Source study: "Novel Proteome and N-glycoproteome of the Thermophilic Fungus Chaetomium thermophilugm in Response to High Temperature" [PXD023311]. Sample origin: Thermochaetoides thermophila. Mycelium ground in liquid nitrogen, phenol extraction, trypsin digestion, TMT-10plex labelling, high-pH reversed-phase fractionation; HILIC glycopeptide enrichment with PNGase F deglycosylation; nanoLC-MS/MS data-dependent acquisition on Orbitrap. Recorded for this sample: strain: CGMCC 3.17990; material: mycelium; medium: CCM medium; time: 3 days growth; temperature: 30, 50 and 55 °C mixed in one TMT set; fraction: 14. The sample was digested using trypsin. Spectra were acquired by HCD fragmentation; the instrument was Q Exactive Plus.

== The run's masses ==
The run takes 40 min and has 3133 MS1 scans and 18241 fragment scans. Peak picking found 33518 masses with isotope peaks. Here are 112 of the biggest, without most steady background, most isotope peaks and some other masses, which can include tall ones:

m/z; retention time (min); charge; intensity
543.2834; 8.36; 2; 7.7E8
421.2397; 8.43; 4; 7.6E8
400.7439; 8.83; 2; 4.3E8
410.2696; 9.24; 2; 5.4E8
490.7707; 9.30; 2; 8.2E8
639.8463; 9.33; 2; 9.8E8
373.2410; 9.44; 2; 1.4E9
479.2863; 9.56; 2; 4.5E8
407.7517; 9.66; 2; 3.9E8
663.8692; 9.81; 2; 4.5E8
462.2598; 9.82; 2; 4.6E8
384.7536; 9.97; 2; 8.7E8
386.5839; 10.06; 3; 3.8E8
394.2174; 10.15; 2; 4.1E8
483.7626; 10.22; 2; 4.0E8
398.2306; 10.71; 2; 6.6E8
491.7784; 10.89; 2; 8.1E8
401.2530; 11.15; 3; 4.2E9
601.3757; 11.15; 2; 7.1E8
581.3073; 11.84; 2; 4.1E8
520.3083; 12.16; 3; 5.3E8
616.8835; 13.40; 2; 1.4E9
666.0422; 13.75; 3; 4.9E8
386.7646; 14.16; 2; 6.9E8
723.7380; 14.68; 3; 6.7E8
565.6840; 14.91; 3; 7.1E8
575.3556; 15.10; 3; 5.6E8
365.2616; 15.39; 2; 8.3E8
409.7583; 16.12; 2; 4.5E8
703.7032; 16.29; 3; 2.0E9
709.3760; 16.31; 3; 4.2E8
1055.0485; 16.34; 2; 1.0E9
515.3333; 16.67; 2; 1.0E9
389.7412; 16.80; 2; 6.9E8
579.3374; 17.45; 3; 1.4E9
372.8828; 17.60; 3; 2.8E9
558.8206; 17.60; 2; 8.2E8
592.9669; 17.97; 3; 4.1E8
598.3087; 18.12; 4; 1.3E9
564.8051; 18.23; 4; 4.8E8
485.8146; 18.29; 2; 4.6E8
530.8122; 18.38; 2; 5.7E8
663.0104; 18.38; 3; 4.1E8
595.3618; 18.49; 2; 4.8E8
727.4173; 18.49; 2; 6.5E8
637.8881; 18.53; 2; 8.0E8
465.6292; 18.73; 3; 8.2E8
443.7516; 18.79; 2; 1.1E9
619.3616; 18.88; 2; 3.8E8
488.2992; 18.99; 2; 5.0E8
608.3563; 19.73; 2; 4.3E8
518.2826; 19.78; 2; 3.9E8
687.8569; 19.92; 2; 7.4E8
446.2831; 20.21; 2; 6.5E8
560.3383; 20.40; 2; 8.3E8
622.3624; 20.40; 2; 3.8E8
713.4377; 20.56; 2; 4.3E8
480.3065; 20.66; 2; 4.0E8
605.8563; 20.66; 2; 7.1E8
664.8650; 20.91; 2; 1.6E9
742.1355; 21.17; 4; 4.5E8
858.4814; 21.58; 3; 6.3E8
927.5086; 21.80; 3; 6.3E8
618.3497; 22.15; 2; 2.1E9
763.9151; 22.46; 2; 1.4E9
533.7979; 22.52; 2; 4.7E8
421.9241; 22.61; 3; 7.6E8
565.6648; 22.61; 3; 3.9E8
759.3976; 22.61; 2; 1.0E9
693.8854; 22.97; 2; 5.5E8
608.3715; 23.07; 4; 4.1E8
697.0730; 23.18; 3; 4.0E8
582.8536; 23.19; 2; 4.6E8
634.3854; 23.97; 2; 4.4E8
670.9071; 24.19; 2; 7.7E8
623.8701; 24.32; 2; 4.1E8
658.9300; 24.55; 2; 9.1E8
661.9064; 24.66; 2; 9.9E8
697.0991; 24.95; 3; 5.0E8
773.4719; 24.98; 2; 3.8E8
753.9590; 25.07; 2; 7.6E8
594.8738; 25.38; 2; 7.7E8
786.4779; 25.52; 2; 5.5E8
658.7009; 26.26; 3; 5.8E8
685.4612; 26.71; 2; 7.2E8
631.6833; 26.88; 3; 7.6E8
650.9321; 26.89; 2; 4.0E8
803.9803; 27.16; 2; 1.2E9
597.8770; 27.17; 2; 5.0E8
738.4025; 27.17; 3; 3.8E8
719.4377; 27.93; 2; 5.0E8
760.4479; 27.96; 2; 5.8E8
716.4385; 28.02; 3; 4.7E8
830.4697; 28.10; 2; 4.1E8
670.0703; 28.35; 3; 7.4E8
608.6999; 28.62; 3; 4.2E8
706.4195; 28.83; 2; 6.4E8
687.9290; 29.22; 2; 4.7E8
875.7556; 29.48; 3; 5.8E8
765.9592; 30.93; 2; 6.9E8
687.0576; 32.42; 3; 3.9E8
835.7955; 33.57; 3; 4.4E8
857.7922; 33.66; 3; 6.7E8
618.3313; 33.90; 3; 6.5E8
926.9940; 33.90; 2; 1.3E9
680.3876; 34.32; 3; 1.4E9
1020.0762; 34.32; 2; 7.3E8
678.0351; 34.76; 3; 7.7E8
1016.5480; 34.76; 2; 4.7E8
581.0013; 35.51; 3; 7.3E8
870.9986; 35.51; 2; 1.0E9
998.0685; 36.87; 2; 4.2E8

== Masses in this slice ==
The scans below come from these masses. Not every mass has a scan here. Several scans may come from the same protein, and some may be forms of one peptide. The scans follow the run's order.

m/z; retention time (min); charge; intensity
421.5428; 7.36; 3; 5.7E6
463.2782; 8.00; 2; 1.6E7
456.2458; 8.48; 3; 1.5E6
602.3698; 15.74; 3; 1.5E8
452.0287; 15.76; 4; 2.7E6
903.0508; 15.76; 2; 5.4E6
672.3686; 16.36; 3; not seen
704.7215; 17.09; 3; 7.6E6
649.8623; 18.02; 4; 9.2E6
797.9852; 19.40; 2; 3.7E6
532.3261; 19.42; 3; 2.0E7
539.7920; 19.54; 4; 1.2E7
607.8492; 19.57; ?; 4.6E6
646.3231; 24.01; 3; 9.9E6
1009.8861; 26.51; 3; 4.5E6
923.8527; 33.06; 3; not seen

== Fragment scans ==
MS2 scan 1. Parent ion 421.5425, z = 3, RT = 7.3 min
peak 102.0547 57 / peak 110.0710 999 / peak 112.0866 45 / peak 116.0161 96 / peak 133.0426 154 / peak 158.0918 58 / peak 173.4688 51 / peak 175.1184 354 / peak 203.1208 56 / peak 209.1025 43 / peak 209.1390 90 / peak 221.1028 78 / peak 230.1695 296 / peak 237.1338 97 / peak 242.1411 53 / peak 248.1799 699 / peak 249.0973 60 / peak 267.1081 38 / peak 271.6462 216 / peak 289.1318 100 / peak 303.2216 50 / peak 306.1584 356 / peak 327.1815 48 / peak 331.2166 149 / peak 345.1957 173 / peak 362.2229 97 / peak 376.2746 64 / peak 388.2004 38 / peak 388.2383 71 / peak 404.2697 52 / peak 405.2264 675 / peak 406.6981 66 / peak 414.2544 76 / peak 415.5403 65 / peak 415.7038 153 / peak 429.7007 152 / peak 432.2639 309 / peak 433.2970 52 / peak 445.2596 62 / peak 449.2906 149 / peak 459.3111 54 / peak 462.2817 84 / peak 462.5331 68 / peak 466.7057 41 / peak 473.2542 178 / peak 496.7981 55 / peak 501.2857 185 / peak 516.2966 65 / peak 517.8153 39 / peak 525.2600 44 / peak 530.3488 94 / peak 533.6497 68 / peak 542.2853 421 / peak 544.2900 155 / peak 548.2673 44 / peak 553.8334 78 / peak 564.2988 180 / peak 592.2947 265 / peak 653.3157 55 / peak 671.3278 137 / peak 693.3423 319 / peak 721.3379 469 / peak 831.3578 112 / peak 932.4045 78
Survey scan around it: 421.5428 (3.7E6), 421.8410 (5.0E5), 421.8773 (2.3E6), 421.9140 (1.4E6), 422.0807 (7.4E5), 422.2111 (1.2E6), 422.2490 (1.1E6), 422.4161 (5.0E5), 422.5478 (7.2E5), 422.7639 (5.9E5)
Matched peaks: y(1) +R 175.1184 | y(2) +M 306.1584 | y(3) +V 405.2264 | y(4) +H 542.2853 | y(4)²⁺ 271.6462 | y(5) +E 671.3278 | y(6) +C[+57.0215] 831.3578 | y(7) +T 932.4045 | y(7)²⁺ 466.7057 | b(1) +[+229.1629]-T 331.2166 | b(2) +T 432.2639 | b(3) +C[+57.0215] 592.2947 | b(4) +E 721.3379 | b(5)²⁺ +H 429.7007 | y(1)-NH3 158.0918 | y(2)-NH3 289.1318 | y(3)-NH3 388.2004 | y(4)-NH3 525.2600 | y(5)-H2O 653.3157 | b(2)-H2O 414.2544 | a(1) 303.2216 | a(2) 404.2697 | a(3) 564.2988 | a(4) 693.3423 | precursor-H2O³⁺ 415.5403 | int. HV-CO 209.1390 | int. HV 237.1338 | int. EH-H2O 249.0973 | int. EH 267.1081 | immonium E 102.0547 | immonium H 110.0710 | immonium R-NH3 112.0866 | immonium C(cam) 133.0426 | cleaved tag 230.1695
Best candidate: [+229.1629]-TTC[+57.0215]EHVMR [99%]
From: Serine/threonine-protein kinase TOR (CTHT_0046380, G0S9M0, Chaetomium thermophilum)

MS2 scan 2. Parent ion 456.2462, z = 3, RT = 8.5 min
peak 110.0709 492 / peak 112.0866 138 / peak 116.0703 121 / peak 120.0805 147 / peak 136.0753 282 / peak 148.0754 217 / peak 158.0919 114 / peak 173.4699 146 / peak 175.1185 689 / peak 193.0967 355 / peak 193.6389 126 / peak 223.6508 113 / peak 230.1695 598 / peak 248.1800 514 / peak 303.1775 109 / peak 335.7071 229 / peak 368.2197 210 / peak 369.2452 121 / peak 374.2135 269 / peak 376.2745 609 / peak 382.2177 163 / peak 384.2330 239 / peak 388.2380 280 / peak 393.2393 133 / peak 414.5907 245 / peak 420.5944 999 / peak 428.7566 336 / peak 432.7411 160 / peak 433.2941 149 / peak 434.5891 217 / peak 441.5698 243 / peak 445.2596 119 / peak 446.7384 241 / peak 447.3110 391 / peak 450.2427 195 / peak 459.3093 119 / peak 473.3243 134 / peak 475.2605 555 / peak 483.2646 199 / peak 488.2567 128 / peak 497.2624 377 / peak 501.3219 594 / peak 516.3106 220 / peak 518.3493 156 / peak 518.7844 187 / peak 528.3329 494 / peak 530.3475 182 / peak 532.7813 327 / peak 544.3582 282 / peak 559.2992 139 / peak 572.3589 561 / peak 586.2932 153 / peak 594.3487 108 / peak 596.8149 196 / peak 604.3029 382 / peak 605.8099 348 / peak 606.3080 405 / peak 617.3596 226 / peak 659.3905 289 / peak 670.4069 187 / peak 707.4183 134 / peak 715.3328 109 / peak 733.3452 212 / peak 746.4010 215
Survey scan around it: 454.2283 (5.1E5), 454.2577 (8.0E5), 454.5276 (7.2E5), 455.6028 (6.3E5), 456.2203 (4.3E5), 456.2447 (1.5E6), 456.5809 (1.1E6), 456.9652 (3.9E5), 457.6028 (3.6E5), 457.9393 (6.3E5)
Matched peaks: y(1) +R 175.1185 | y(2) +Q 303.1775 | y(3) +A 374.2135 | y(4) +T 475.2605 | y(5) +E 604.3029 | y(6) +E 733.3452 | b(1)²⁺ +[+229.1629]-R 193.6389 | b(4)²⁺ +FTE 382.2177 | b(5)²⁺ +E 446.7384 | b(6)²⁺ +T 497.2624 | b(7)²⁺ +A 532.7813 | b(8)²⁺ +Q 596.8149 | y(1)-NH3 158.0919 | y(5)-H2O 586.2932 | y(6)-H2O 715.3328 | b(2)-NH3 516.3106 | b(3)-NH3 617.3596 | b(4)-NH3 746.4010 | b(6)-H2O²⁺ 488.2567 | precursor-H2O³⁺ 450.2427 | immonium R-NH3 112.0866 | immonium F 120.0805 | cleaved tag 230.1695
Best candidate: [+229.1629]-RFTEETAQR [99%]
From: Serine/threonine-protein kinase TOR (CTHT_0046380, G0S9M0, Chaetomium thermophilum)

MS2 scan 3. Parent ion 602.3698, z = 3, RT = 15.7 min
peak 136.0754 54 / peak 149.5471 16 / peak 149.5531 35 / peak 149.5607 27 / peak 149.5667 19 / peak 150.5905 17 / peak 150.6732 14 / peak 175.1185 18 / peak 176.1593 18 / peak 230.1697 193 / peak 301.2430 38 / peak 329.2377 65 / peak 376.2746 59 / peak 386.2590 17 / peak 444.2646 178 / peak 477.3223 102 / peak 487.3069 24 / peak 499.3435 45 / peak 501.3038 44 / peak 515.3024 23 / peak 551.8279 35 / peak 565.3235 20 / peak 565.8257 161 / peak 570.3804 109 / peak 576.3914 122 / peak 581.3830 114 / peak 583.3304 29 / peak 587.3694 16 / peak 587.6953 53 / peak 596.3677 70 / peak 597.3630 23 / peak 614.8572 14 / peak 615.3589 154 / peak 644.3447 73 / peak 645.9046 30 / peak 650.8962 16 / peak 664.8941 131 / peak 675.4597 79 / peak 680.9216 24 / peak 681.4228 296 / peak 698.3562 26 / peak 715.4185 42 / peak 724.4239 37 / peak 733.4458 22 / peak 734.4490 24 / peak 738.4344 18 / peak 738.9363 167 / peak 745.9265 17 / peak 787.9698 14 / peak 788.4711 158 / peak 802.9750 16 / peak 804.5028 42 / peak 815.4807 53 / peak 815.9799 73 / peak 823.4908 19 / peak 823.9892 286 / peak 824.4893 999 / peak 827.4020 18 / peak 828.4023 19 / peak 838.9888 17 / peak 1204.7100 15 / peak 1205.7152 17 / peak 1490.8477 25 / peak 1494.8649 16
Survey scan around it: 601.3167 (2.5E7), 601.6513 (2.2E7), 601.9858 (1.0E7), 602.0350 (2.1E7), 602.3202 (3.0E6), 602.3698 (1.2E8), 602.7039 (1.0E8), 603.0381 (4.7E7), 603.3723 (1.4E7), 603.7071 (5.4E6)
Matched peaks: y(1) +K[+229.1629] 376.2746 | y(2) +T 477.3223 | y(3) +V 576.3914 | y(4) +V 675.4597 | y(5) +E 804.5028 | y(6)²⁺ +K[+229.1629] 581.3830 | y(7)²⁺ +E 645.9046 | y(8)²⁺ +A 681.4228 | y(9)²⁺ +D 738.9363 | b(1) +[+229.1629]-V 329.2377 | b(2) +D 444.2646 | b(3) +A 515.3024 | b(4) +E 644.3447 | b(5)²⁺ +K[+229.1629] 501.3038 | b(6)²⁺ +E 565.8257 | b(7)²⁺ +V 615.3589 | b(8)²⁺ +V 664.8941 | b(9)²⁺ +T 715.4185 | a(1) 301.2430 | a(3) 487.3069 | precursor-H2O³⁺ 596.3677 | cleaved tag 230.1697
Best candidate: [+229.1629]-VDAEK[+229.1629]EVVTK[+229.1629] [99%]
From: Major facilitator superfamily (MFS) profile domain-containing protein (CTHT_0057310, G0SCI1, Chaetomium thermophilum)
Looks chimeric with: [+229.1629]-GVLAYNQEDGTLHR (3+, m/z 601.32): y(1) 175.1185 | b(2) 386.2590 | b(3) 499.3435 | b(4) 570.3804 | y(5) 583.3304 | y(6) 698.3562 | b(5) 733.4458 | y(7) 827.4020

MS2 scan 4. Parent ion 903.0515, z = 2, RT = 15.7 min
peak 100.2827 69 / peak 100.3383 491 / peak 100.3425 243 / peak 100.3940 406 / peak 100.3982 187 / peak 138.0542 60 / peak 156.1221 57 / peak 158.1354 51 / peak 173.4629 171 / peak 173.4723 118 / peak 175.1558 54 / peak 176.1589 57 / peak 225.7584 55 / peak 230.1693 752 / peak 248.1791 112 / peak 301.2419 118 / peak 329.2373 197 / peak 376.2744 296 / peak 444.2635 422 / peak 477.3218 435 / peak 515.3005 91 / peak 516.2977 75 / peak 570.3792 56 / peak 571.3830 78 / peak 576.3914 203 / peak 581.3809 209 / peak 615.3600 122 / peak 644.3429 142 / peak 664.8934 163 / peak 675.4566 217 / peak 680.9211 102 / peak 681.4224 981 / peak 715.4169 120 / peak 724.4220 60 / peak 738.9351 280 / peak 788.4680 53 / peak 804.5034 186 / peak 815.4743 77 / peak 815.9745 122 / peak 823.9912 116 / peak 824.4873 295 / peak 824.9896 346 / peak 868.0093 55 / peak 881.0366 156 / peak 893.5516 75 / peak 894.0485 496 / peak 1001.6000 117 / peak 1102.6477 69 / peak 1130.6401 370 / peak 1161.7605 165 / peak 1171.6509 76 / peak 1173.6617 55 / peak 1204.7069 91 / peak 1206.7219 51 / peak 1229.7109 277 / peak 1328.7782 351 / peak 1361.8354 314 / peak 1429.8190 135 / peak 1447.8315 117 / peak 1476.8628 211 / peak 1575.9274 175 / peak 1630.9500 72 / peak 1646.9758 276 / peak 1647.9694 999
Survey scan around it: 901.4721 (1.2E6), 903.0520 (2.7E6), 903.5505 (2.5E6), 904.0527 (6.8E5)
Same neutral mass as scan 3, at another charge and at about the same time. Recurring here: scan 3's y(1), y(2), y(3), y(4), y(5), y(6)²⁺, y(8)²⁺ and y(9)²⁺.
Matched peaks: y(1) +K[+229.1629] 376.2744 | y(2) +T 477.3218 | y(3) +V 576.3914 | y(4) +V 675.4566 | y(5) +E 804.5034 | y(6) +K[+229.1629] 1161.7605 | y(6)²⁺ 581.3809 | y(8) +AE 1361.8354 | y(8)²⁺ 681.4224 | y(9) +D 1476.8628 | y(9)²⁺ 738.9351 | b(1) +[+229.1629]-V 329.2373 | b(2) +D 444.2635 | b(3) +A 515.3005 | b(4) +E 644.3429 | b(5) +K[+229.1629] 1001.6000 | b(6) +E 1130.6401 | b(7) +V 1229.7109 | b(7)²⁺ 615.3600 | b(8) +V 1328.7782 | b(8)²⁺ 664.8934 | b(9) +T 1429.8190 | b(9)²⁺ 715.4169 | a(1) 301.2419 | a(6) 1102.6477 | precursor-H2O²⁺ 894.0485 | cleaved tag 230.1693
Best candidate: [+229.1629]-VDAEK[+229.1629]EVVTK[+229.1629] [99%]
From: Major facilitator superfamily (MFS) profile domain-containing protein (CTHT_0057310, G0SCI1, Chaetomium thermophilum)

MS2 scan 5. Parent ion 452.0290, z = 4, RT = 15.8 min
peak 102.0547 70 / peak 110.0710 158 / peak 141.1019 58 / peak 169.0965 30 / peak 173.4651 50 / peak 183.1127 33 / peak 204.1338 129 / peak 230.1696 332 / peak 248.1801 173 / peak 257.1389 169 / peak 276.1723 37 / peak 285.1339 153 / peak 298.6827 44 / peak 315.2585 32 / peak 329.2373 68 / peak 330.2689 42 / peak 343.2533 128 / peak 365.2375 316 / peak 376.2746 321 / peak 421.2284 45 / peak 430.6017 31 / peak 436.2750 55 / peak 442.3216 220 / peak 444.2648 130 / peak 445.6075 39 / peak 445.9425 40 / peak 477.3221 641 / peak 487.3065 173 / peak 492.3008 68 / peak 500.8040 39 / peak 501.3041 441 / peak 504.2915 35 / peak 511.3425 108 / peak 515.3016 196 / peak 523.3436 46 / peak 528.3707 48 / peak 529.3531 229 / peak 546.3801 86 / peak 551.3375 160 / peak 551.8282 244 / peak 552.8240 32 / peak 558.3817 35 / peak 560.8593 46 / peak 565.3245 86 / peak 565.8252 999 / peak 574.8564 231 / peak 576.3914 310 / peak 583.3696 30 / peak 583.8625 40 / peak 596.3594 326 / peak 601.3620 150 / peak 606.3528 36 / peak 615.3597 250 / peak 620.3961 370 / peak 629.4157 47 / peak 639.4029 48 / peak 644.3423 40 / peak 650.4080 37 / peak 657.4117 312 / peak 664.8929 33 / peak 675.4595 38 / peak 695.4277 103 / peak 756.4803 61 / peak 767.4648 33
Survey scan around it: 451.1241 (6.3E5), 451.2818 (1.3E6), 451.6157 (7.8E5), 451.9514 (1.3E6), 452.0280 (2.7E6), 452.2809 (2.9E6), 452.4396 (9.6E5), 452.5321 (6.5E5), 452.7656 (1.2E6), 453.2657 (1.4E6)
Same neutral mass as scan 3, in a different charge state and at about the same time. Shared peaks include that scan's b(5)²⁺, b(6)²⁺, b(7)²⁺, b(8)²⁺, y(1), y(2), y(3) and y(4).
Matched peaks: y(1) +K[+229.1629] 376.2746 | y(2) +T 477.3221 | y(3) +V 576.3914 | y(4) +V 675.4595 | b(1) +[+229.1629]-V 329.2373 | b(2) +D 444.2648 | b(3) +A 515.3016 | b(4) +E 644.3423 | b(5)²⁺ +K[+229.1629] 501.3041 | b(6)²⁺ +E 565.8252 | b(7)²⁺ +V 615.3597 | b(8)²⁺ +V 664.8929 | y(3)-H2O 558.3817 | b(5)-H2O²⁺ 492.3008 | b(7)-H2O²⁺ 606.3528 | a(3) 487.3065 | immonium E 102.0547 | cleaved tag 230.1696
Best candidate: [+229.1629]-VDAEK[+229.1629]EVVTK[+229.1629] [99%]
From: Major facilitator superfamily (MFS) profile domain-containing protein (CTHT_0057310, G0SCI1, Chaetomium thermophilum)

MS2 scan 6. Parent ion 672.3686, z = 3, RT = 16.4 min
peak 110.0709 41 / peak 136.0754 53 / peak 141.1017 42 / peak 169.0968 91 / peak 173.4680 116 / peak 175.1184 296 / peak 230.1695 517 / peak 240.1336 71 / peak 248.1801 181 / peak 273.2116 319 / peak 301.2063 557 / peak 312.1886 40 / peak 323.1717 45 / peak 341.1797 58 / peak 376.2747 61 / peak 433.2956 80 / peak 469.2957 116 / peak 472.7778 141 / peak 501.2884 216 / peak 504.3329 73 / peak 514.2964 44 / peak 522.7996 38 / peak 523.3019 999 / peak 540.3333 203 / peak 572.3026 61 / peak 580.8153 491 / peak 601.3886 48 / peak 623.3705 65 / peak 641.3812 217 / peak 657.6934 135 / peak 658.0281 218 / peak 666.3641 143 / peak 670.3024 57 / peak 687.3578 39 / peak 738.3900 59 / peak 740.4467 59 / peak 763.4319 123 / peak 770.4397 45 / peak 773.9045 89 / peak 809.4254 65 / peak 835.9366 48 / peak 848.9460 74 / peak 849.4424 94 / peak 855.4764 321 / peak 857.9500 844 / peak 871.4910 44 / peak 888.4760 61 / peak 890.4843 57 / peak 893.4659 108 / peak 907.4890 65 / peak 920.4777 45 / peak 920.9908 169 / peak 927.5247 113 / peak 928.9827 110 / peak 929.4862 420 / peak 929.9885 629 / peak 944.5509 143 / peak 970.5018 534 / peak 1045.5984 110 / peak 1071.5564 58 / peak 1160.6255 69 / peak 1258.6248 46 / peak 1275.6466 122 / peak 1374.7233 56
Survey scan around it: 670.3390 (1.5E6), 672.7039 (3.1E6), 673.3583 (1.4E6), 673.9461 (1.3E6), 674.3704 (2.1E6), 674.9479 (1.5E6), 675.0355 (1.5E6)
Matched peaks: y(1) +R 175.1184 | y(5) 944.5509 | y(5)²⁺ 472.7778 | y(6) +T 1045.5984 | y(6)²⁺ 523.3019 | y(7) +D 1160.6255 | y(7)²⁺ 580.8153 | y(8) +D 1275.6466 | y(9) +V 1374.7233 | y(10)²⁺ +T 738.3900 | y(11)²⁺ +A 773.9045 | y(12)²⁺ +A 809.4254 | y(13)²⁺ +P 857.9500 | b(1) +[+229.1629]-A 301.2063 | b(3) +PA 469.2957 | b(4) +A 540.3333 | b(5) +T 641.3812 | b(6) +V 740.4467 | b(7) +D 855.4764 | b(8) +D 970.5018 | b(9) +T 1071.5564 | b(11)²⁺ +PK[+229.1629] 763.4319 | b(13)²⁺ +WE 920.9908 | y(5)-NH3 927.5247 | y(6)-H2O²⁺ 514.2964 | y(7)-NH3²⁺ 572.3026 | y(8)-NH3 1258.6248 | y(13)-H2O²⁺ 848.9460 | y(13)-NH3²⁺ 849.4424 | b(5)-H2O 623.3705 | a(1) 273.2116 | precursor-H2O³⁺ 666.3641 | int. PA-CO 141.1017 | int. PA 169.0968 | int. PAA 240.1336 | int. PAAT 341.1797 | int. PK[+229.1629]WE 770.4397 | cleaved tag 230.1695
Best candidate: [+229.1629]-APAATVDDTPK[+229.1629]WER [99%]
From: Major facilitator superfamily (MFS) profile domain-containing protein (CTHT_0057310, G0SCI1, Chaetomium thermophilum)

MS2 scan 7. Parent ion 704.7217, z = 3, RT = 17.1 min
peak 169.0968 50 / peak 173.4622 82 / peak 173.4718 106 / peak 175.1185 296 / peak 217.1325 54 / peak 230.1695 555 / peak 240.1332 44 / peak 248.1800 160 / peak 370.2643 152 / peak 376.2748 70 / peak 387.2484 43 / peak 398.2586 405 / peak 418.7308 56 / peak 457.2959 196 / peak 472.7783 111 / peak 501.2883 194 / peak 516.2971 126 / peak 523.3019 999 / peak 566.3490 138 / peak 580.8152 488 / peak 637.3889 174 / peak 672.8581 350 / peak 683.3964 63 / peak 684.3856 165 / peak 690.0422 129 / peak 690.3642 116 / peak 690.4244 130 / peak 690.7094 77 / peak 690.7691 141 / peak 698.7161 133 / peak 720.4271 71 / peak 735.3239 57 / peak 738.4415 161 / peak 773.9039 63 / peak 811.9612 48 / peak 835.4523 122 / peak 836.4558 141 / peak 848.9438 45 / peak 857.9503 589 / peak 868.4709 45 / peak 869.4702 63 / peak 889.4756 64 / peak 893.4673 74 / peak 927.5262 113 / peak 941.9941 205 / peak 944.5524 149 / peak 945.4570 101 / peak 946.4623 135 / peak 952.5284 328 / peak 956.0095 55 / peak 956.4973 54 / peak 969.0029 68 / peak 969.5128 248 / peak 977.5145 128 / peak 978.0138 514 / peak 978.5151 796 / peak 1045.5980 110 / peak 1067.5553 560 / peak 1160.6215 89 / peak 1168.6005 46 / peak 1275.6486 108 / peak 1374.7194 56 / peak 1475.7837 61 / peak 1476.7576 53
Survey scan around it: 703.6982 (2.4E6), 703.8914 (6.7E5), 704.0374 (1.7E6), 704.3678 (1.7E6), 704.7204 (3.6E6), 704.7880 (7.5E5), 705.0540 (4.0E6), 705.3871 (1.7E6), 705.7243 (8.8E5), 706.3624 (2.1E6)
Relative to scan 6, this peptide measures about 97.06 Da heavier. Shared peaks include scan 6's y(6), y(6)²⁺, y(7), y(7)²⁺, y(8), y(9), y(11)²⁺ and y(13)²⁺. Moved by the same mass: scan 6's b(1) to 398.2586 (b(2) here), b(3) to 566.3490 (b(4) here), b(4) to 637.3889 (b(5) here), b(7) to 952.5284 (b(8) here), b(8) to 1067.5553 (b(9) here).
Matched peaks: y(1) +R 175.1185 | y(5) 944.5524 | y(5)²⁺ 472.7783 | y(6) +T 1045.5980 | y(6)²⁺ 523.3019 | y(7) +D 1160.6215 | y(7)²⁺ 580.8152 | y(8) +D 1275.6486 | y(9) +V 1374.7194 | y(11)²⁺ +AT 773.9039 | y(13)²⁺ +PA 857.9503 | y(14)²⁺ +A 893.4673 | b(2) +[+229.1629]-PA 398.2586 | b(4) +PA 566.3490 | b(5) +A 637.3889 | b(8) +TVD 952.5284 | b(9) +D 1067.5553 | b(10) +T 1168.6005 | b(12)²⁺ +PK[+229.1629] 811.9612 | b(14)²⁺ +WE 969.5128 | y(5)-NH3 927.5262 | y(13)-H2O²⁺ 848.9438 | b(6)-H2O 720.4271 | a(2) 370.2643 | precursor-H2O³⁺ 698.7161 | int. AP 169.0968 | int. APA 240.1332 | cleaved tag 230.1695
Best candidate: [+229.1629]-PAPAATVDDTPK[+229.1629]WER [99%]
From: Major facilitator superfamily (MFS) profile domain-containing protein (CTHT_0057310, G0SCI1, Chaetomium thermophilum)

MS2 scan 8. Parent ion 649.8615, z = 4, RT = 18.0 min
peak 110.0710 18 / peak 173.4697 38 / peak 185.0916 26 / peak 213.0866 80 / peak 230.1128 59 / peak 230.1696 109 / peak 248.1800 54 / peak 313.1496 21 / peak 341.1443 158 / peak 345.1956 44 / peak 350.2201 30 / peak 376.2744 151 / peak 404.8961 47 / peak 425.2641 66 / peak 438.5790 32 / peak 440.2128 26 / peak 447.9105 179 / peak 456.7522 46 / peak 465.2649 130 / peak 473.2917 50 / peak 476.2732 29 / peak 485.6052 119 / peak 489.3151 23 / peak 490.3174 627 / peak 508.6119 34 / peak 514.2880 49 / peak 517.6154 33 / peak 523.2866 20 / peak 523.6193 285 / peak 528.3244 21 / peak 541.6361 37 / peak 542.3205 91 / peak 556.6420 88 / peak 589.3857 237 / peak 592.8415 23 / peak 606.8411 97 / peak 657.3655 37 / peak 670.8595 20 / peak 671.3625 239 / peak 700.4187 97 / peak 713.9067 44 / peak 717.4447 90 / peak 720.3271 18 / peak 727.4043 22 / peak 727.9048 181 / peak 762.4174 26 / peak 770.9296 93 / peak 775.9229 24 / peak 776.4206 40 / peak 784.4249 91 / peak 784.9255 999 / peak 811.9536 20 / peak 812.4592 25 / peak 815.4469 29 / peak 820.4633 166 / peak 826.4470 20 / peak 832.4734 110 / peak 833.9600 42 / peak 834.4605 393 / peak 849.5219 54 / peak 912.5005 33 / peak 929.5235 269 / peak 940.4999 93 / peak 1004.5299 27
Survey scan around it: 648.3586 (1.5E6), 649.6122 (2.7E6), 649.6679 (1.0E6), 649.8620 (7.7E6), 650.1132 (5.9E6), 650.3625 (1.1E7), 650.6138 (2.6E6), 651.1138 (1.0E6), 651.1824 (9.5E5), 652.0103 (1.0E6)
Matched peaks: y(1) +K[+229.1629] 376.2744 | y(2) +N 490.3174 | y(3) +V 589.3857 | y(4) +Q 717.4447 | y(5) +D 832.4734 | y(6) +P 929.5235 | y(6)²⁺ 465.2649 | b(1) +[+229.1629]-D 345.1956 | b(3) +FK[+229.1629] 849.5219 | b(3)²⁺ 425.2641 | b(5)²⁺ +PH 542.3205 | b(6)²⁺ +E 606.8411 | b(6)³⁺ 404.8961 | b(7)²⁺ +E 671.3625 | b(7)³⁺ 447.9105 | b(8)²⁺ +L 727.9048 | b(8)³⁺ 485.6052 | b(9)²⁺ +N 784.9255 | b(9)³⁺ 523.6193 | b(10)²⁺ +V 834.4605 | b(10)³⁺ 556.6420 | b(12)²⁺ +PD 940.4999 | b(13)²⁺ +Q 1004.5299 | y(2)-NH3 473.2917 | y(4)-NH3 700.4187 | y(5)-NH3 815.4469 | y(6)-NH3 912.5005 | y(6)-NH3²⁺ 456.7522 | b(9)-H2O²⁺ 775.9229 | int. PD-CO 185.0916 | int. PD 213.0866 | int. PDQ 341.1443 | int. VPDQ 440.2128 | int. PHEELN 720.3271 | immonium H 110.0710 | cleaved tag 230.1696 | b(9)-H2O²⁺ 13C 776.4206
Best candidate: [+229.1629]-DFK[+229.1629]PHEELNVPDQVNK[+229.1629] [99%]
From: Serine/threonine-protein kinase TOR (CTHT_0046380, G0S9M0, Chaetomium thermophilum)

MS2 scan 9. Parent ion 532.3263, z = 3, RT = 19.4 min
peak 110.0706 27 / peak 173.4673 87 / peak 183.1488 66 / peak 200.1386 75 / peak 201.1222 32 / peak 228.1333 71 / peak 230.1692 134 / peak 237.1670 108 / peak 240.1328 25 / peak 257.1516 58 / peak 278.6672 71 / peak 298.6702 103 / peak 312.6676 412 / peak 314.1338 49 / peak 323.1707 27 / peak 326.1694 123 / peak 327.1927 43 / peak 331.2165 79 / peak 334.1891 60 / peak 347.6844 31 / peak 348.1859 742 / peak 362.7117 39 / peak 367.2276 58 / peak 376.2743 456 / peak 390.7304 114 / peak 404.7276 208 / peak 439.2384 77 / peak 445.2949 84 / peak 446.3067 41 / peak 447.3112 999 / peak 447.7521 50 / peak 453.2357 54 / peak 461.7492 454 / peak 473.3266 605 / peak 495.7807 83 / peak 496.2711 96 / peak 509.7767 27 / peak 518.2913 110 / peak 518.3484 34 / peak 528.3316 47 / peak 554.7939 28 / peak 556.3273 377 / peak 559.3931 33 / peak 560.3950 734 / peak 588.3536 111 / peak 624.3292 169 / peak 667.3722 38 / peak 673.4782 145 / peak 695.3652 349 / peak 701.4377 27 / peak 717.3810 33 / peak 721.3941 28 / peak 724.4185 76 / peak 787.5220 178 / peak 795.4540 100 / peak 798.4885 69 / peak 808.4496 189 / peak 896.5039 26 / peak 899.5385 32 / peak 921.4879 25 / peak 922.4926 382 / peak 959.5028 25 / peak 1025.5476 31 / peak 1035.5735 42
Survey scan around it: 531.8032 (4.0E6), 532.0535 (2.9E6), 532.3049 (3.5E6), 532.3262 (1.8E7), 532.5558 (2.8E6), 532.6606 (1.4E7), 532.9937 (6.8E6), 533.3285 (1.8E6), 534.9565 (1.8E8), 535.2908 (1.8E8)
Matched peaks: y(1) +K[+229.1629] 376.2743 | y(2) +A 447.3112 | y(3) +L 560.3950 | y(4) +I 673.4782 | y(5) +N 787.5220 | b(1) +[+229.1629]-H 367.2276 | b(2) +E 496.2711 | b(3) +Q 624.3292 | b(3)²⁺ 312.6676 | b(4) +A 695.3652 | b(4)²⁺ 348.1859 | b(5) +L 808.4496 | b(5)²⁺ 404.7276 | b(6) +N 922.4926 | b(6)²⁺ 461.7492 | b(7) +I 1035.5735 | b(7)²⁺ 518.2913 | b(6)-NH3²⁺ 453.2357 | b(7)-NH3²⁺ 509.7767 | a(4) 667.3722 | int. LN-CO 200.1386 | int. LN 228.1333 | immonium H 110.0706 | cleaved tag 230.1692
Best candidate: [+229.1629]-HEQALNILAK[+229.1629] [99%]
From: Major facilitator superfamily (MFS) profile domain-containing protein (CTHT_0057310, G0SCI1, Chaetomium thermophilum)
Looks chimeric with: [+229.1629]-TPQPAATETVTPLDPK[+229.1629] (4+, m/z 531.80): y(2) 473.3266 | b(3) 556.3273 | y(3) 588.3536 | y(4) 701.4377 | b(5) 724.4185 | b(6) 795.4540 | y(5) 798.4885 | b(7) 896.5039 | y(6) 899.5385 | b(8) 1025.5476

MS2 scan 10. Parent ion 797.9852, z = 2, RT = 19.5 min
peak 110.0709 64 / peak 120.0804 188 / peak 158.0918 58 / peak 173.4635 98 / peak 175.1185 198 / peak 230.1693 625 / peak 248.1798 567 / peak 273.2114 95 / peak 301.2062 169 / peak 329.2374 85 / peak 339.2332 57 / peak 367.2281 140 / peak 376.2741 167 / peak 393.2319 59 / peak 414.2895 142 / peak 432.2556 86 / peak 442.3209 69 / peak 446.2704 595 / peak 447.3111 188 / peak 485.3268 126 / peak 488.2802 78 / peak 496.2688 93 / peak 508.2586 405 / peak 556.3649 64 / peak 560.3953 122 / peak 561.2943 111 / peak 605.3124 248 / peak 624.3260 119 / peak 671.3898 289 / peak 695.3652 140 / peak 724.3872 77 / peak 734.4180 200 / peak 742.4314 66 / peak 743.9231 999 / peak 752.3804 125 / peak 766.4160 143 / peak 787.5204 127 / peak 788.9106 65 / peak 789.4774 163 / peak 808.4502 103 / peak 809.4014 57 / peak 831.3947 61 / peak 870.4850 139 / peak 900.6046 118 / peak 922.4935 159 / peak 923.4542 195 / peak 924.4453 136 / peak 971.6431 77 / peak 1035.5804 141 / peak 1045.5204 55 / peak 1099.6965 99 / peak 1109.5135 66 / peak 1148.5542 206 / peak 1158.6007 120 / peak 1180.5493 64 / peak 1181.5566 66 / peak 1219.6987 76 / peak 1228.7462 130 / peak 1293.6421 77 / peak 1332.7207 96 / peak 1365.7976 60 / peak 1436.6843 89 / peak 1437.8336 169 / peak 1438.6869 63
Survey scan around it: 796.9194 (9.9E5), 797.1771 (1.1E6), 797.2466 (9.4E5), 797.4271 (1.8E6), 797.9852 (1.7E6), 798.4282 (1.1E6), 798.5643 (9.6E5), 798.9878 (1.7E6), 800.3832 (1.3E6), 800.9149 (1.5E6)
Same neutral mass as scan 9, in a different charge state and at about the same time. Shared peaks include scan 9's b(4), b(5), b(6), b(7), y(1), y(2), y(3) and y(5).
Matched peaks: y(1) +K[+229.1629] 376.2741 | y(2) +A 447.3111 | y(3) +L 560.3953 | y(5) +NI 787.5204 | y(6) +L 900.6046 | y(7) +A 971.6431 | y(8) +Q 1099.6965 | y(9) +E 1228.7462 | b(1) +[+229.1629]-H 367.2281 | b(2) +E 496.2688 | b(3) +Q 624.3260 | b(4) +A 695.3652 | b(5) +L 808.4502 | b(6) +N 922.4935 | b(7) +I 1035.5804 | b(9) +LA 1219.6987 | a(1) 339.2332 | precursor-NH3²⁺ 789.4774 | immonium H 110.0709 | cleaved tag 230.1693
Best candidate: [+229.1629]-HEQALNILAK[+229.1629] [99%]
From: Major facilitator superfamily (MFS) profile domain-containing protein (CTHT_0057310, G0SCI1, Chaetomium thermophilum)

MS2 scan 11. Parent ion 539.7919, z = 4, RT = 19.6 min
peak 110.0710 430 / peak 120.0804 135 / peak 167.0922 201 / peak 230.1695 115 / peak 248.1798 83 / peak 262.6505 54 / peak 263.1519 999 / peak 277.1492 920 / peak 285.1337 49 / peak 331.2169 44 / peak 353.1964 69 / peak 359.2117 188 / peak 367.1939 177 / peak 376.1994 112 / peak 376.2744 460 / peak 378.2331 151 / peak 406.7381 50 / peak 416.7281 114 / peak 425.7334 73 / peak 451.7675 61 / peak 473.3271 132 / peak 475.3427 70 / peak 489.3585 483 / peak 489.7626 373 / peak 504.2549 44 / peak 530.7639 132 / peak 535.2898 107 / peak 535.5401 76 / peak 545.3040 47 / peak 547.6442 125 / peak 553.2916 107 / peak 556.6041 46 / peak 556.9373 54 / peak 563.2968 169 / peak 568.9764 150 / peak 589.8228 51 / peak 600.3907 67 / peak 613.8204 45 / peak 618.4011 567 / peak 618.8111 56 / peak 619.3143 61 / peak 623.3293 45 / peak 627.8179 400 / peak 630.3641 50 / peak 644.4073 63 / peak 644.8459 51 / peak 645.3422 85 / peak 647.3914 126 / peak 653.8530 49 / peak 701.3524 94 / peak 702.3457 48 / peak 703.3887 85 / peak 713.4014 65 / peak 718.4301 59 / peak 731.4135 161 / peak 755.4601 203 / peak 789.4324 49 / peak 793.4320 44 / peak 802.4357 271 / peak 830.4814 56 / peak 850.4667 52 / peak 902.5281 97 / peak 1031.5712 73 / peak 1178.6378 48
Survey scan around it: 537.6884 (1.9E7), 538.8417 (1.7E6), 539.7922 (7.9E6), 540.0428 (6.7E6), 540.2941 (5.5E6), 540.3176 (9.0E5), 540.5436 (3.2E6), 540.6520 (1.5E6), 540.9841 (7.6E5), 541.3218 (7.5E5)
Matched peaks: y(1) +K[+229.1629] 376.2744 | y(2) +I 489.3585 | y(3) +E 618.4011 | y(4) +H 755.4601 | y(4)²⁺ 378.2331 | y(5) +F 902.5281 | y(5)²⁺ 451.7675 | y(6) +E 1031.5712 | y(7) +F 1178.6378 | y(7)²⁺ 589.8228 | y(8)²⁺ +Q 653.8530 | y(9)²⁺ +V 703.3887 | y(11)²⁺ +PT 802.4357 | y(11)³⁺ 535.2898 | b(1) +[+229.1629]-E 359.2117 | b(2) +H[+57.0215] 553.2916 | b(2)²⁺ 277.1492 | b(4)²⁺ +PT 376.1994 | b(5) +V 850.4667 | b(5)²⁺ 425.7334 | b(6)²⁺ +Q 489.7626 | b(7)²⁺ +F 563.2968 | b(8)²⁺ +E 627.8179 | b(9)²⁺ +F 701.3524 | b(11)³⁺ +HE 556.6041 | y(3)-H2O 600.3907 | y(8)-H2O²⁺ 644.8459 | y(8)-NH3²⁺ 645.3422 | y(11)-H2O²⁺ 793.4320 | b(4)-H2O²⁺ 367.1939 | b(5)-H2O²⁺ 416.7281 | b(8)-H2O²⁺ 618.8111 | a(1) 331.2169 | precursor-NH3⁴⁺ 535.5401 | int. FH 285.1337 | int. PTVQFE 702.3457 | immonium H 110.0710 | immonium F 120.0804 | cleaved tag 230.1695 | b(11)³⁺ 13C 556.9373 | b(8)-H2O²⁺ 13C 619.3143
Best candidate: [+229.1629]-EH[+57.0215]PTVQFEFHEIK[+229.1629] [90%]
From: Major facilitator superfamily (MFS) profile domain-containing protein (CTHT_0057310, G0SCI1, Chaetomium thermophilum)

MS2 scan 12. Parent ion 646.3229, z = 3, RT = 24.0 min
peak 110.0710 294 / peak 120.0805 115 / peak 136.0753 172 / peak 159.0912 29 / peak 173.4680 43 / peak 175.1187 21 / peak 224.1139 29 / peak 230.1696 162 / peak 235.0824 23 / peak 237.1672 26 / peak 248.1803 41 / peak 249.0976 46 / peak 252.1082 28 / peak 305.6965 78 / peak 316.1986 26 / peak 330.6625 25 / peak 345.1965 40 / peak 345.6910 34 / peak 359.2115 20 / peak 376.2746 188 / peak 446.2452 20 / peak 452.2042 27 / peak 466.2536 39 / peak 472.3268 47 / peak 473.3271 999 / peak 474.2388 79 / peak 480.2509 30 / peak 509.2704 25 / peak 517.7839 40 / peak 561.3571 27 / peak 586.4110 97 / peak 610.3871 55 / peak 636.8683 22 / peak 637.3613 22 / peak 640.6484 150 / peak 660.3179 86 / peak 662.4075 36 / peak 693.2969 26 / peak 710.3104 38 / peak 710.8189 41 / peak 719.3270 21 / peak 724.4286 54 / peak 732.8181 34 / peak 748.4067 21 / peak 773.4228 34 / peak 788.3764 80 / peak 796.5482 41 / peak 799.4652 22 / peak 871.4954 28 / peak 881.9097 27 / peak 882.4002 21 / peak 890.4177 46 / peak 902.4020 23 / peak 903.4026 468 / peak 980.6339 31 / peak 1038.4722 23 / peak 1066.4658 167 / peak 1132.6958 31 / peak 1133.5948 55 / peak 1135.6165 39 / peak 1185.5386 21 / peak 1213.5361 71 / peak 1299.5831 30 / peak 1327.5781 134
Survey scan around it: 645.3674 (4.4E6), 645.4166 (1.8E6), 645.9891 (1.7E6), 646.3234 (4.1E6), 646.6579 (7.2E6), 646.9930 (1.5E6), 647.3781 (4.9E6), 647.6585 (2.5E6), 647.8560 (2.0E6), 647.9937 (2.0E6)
Matched peaks: y(1) +K[+229.1629] 376.2746 | y(2) +P 473.3271 | y(2)²⁺ 237.1672 | y(3) +H 610.3871 | y(3)²⁺ 305.6965 | y(4) +N 724.4286 | y(5) +F 871.4954 | y(6)²⁺ +Y 517.7839 | b(1) +[+229.1629]-D 345.1965 | b(2) +E 474.2388 | b(3) +W 660.3179 | b(4) +Q 788.3764 | b(5) +D 903.4026 | b(6) +Y 1066.4658 | b(7) +F 1213.5361 | b(8) +N 1327.5781 | b(9)²⁺ +H 732.8181 | y(6)-NH3²⁺ 509.2704 | a(2) 446.2452 | a(6) 1038.4722 | a(7) 1185.5386 | a(8) 1299.5831 | precursor-NH3³⁺ 640.6484 | int. NH-CO 224.1139 | int. NH 252.1082 | immonium H 110.0710 | immonium F 120.0805 | immonium Y 136.0753 | immonium W 159.0912 | cleaved tag 230.1696
Best candidate: [+229.1629]-DEWQDYFNHPK[+229.1629] [99%]
From: Major facilitator superfamily (MFS) profile domain-containing protein (CTHT_0057310, G0SCI1, Chaetomium thermophilum)

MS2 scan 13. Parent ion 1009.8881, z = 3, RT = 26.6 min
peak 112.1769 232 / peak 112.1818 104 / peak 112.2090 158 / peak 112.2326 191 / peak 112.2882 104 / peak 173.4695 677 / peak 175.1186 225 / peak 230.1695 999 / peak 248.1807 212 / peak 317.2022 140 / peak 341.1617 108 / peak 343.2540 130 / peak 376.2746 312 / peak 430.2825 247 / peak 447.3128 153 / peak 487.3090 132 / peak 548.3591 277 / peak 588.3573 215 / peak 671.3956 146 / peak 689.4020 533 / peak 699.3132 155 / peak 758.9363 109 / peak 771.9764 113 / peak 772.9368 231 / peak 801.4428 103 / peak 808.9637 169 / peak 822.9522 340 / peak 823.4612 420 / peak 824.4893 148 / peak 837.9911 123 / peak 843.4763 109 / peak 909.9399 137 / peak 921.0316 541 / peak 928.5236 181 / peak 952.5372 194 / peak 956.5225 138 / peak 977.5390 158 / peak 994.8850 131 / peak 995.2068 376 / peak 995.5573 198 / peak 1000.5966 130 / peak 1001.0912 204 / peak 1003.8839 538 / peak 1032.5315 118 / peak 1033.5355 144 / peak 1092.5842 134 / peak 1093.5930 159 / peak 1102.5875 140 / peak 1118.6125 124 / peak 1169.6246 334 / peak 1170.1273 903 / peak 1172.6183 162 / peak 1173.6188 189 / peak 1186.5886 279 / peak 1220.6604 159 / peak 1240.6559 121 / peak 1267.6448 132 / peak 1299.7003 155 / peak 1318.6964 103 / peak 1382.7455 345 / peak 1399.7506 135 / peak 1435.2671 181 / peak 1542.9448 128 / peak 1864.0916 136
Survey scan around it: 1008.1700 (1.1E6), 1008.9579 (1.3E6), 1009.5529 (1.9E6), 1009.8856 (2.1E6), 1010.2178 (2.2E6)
Matched peaks: y(1) +K[+229.1629] 376.2746 | y(2) +A 447.3128 | y(3) +T 548.3591 | y(6) +EFQ 952.5372 | y(8) +GY 1172.6183 | y(10) +PL 1382.7455 | y(12)²⁺ +K[+229.1629]T 921.0316 | y(15)²⁺ +PMD 1092.5842 | y(17)²⁺ +PG 1169.6246 | b(1) +[+229.1629]-S 317.2022 | b(2) +L 430.2825 | b(3) +G 487.3090 | b(4) +T 588.3573 | b(5) +T 689.4020 | b(7) +PG 843.4763 | b(10) +PMD 1186.5886 | b(12)²⁺ +K[+229.1629]T 822.9522 | b(15)²⁺ +PLG 956.5225 | b(17)²⁺ +YE 1102.5875 | b(5)-H2O 671.3956 | b(17)-H2O²⁺ 1093.5930 | precursor-NH3³⁺ 1003.8839 | cleaved tag 230.1695 | b(12)²⁺ 13C 823.4612 | y(17)²⁺ 13C 1170.1273 | y(8) 13C 1173.6188
Best candidate: [+229.1629]-SLGTTPGPMDK[+229.1629]TPLGYEFQTAK[+229.1629] isolated at M+1 [99%]
From: uracil phosphoribosyltransferase (CTHT_0026710, G0S6M2, Chaetomium thermophilum)

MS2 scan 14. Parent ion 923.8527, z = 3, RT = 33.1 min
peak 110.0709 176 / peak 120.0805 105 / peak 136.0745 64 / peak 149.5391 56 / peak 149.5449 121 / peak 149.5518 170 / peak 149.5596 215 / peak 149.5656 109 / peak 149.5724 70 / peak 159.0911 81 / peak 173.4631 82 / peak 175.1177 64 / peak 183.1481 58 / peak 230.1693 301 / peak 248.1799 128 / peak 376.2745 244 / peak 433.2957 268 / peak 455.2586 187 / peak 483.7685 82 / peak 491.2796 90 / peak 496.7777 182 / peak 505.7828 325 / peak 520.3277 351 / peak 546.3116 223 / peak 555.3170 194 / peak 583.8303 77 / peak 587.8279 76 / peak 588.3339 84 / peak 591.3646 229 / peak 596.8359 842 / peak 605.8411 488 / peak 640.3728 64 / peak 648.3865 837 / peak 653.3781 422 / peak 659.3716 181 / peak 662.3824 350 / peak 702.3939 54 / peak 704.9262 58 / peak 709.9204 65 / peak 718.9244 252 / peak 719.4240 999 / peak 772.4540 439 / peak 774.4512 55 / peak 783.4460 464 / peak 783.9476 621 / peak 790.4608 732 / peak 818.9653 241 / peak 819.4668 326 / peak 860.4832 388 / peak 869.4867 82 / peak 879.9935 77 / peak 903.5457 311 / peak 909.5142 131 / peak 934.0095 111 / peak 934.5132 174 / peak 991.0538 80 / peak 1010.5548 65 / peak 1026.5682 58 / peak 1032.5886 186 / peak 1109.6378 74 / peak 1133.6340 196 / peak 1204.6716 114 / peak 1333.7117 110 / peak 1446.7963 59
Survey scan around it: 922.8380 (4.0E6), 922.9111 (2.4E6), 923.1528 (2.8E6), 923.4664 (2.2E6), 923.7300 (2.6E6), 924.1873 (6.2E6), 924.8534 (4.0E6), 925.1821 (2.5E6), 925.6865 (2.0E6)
Matched peaks: y(1) +K[+229.1629] 376.2745 | y(2) +G 433.2957 | y(3) +S 520.3277 | y(4) +A 591.3646 | y(5) +G 648.3865 | y(6) +A 719.4240 | y(7) +A 790.4608 | y(8) +I 903.5457 | y(9) +E 1032.5886 | y(10) +T 1133.6340 | y(11) +A 1204.6716 | y(12) +E 1333.7117 | y(13) +L 1446.7963 | b(2) +[+229.1629]-FN 491.2796 | b(3) +P 588.3339 | b(4) +A 659.3716 | b(5) +L 772.4540 | b(6) +H 909.5142 | b(6)²⁺ 455.2586 | b(7) +T 1010.5548 | b(7)²⁺ 505.7828 | b(8) +V 1109.6378 | b(8)²⁺ 555.3170 | b(9)²⁺ +T 605.8411 | b(10)²⁺ +L 662.3824 | b(11)²⁺ +L 718.9244 | b(12)²⁺ +E 783.4460 | b(13)²⁺ +A 818.9653 | b(14)²⁺ +T 869.4867 | b(15)²⁺ +E 934.0095 | y(6)-NH3 702.3939 | b(7)-H2O²⁺ 496.7777 | b(8)-H2O²⁺ 546.3116 | b(9)-H2O²⁺ 596.8359 | b(10)-H2O²⁺ 653.3781 | b(11)-H2O²⁺ 709.9204 | b(14)-H2O²⁺ 860.4832 | immonium H 110.0709 | immonium F 120.0805 | cleaved tag 230.1693 | b(12)²⁺ 13C 783.9476 | b(13)²⁺ 13C 819.4668 | b(15)²⁺ 13C 934.5132
Best candidate: [+229.1629]-FNPALHTVTLLEATEIAAGASGK[+229.1629] [99%]
From: Putative UPF0673 membrane protein (CTHT_0029170, G0S829, Chaetomium thermophilum)

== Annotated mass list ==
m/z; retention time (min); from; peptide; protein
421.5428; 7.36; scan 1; [+229.1629]-TTC[+57.0215]EHVMR; Serine/threonine-protein kinase TOR (G0S9M0)
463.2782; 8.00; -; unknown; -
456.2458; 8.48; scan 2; [+229.1629]-RFTEETAQR; Serine/threonine-protein kinase TOR (G0S9M0)
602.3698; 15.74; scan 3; [+229.1629]-VDAEK[+229.1629]EVVTK[+229.1629]; Major facilitator superfamily (MFS) profile domain-containing protein (G0SCI1)
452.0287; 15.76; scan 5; [+229.1629]-VDAEK[+229.1629]EVVTK[+229.1629]; Major facilitator superfamily (MFS) profile domain-containing protein (G0SCI1)
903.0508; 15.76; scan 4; [+229.1629]-VDAEK[+229.1629]EVVTK[+229.1629]; Major facilitator superfamily (MFS) profile domain-containing protein (G0SCI1)
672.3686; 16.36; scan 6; [+229.1629]-APAATVDDTPK[+229.1629]WER; Major facilitator superfamily (MFS) profile domain-containing protein (G0SCI1)
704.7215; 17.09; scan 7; [+229.1629]-PAPAATVDDTPK[+229.1629]WER; Major facilitator superfamily (MFS) profile domain-containing protein (G0SCI1)
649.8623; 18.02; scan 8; [+229.1629]-DFK[+229.1629]PHEELNVPDQVNK[+229.1629]; Serine/threonine-protein kinase TOR (G0S9M0)
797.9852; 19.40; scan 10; [+229.1629]-HEQALNILAK[+229.1629]; Major facilitator superfamily (MFS) profile domain-containing protein (G0SCI1)
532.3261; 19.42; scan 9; [+229.1629]-HEQALNILAK[+229.1629]; Major facilitator superfamily (MFS) profile domain-containing protein (G0SCI1)
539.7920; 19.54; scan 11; [+229.1629]-EH[+57.0215]PTVQFEFHEIK[+229.1629]; Major facilitator superfamily (MFS) profile domain-containing protein (G0SCI1)
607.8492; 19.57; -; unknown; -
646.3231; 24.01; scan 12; [+229.1629]-DEWQDYFNHPK[+229.1629]; Major facilitator superfamily (MFS) profile domain-containing protein (G0SCI1)
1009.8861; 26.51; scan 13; [+229.1629]-SLGTTPGPMDK[+229.1629]TPLGYEFQTAK[+229.1629] isolated at M+1; uracil phosphoribosyltransferase (G0S6M2)
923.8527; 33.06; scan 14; [+229.1629]-FNPALHTVTLLEATEIAAGASGK[+229.1629]; Putative UPF0673 membrane protein (G0S829)

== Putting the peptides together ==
- Scans 1, 2 and 8: 3 peptides of Serine/threonine-protein kinase TOR (CTHT_0046380, G0S9M0, Chaetomium thermophilum). These scans cover residues 1607-1615, 2264-2271 and 2403-2418 of its 2440 residues.
- Scans 3, 4, 5, 6, 7, 9, 10, 11 and 12: 6 peptides of Major facilitator superfamily (MFS) profile domain-containing protein (CTHT_0057310, G0SCI1, Chaetomium thermophilum). These scans cover residues 8-22, 62-72, 229-238, 246-258 and 499-508 of its 512 residues.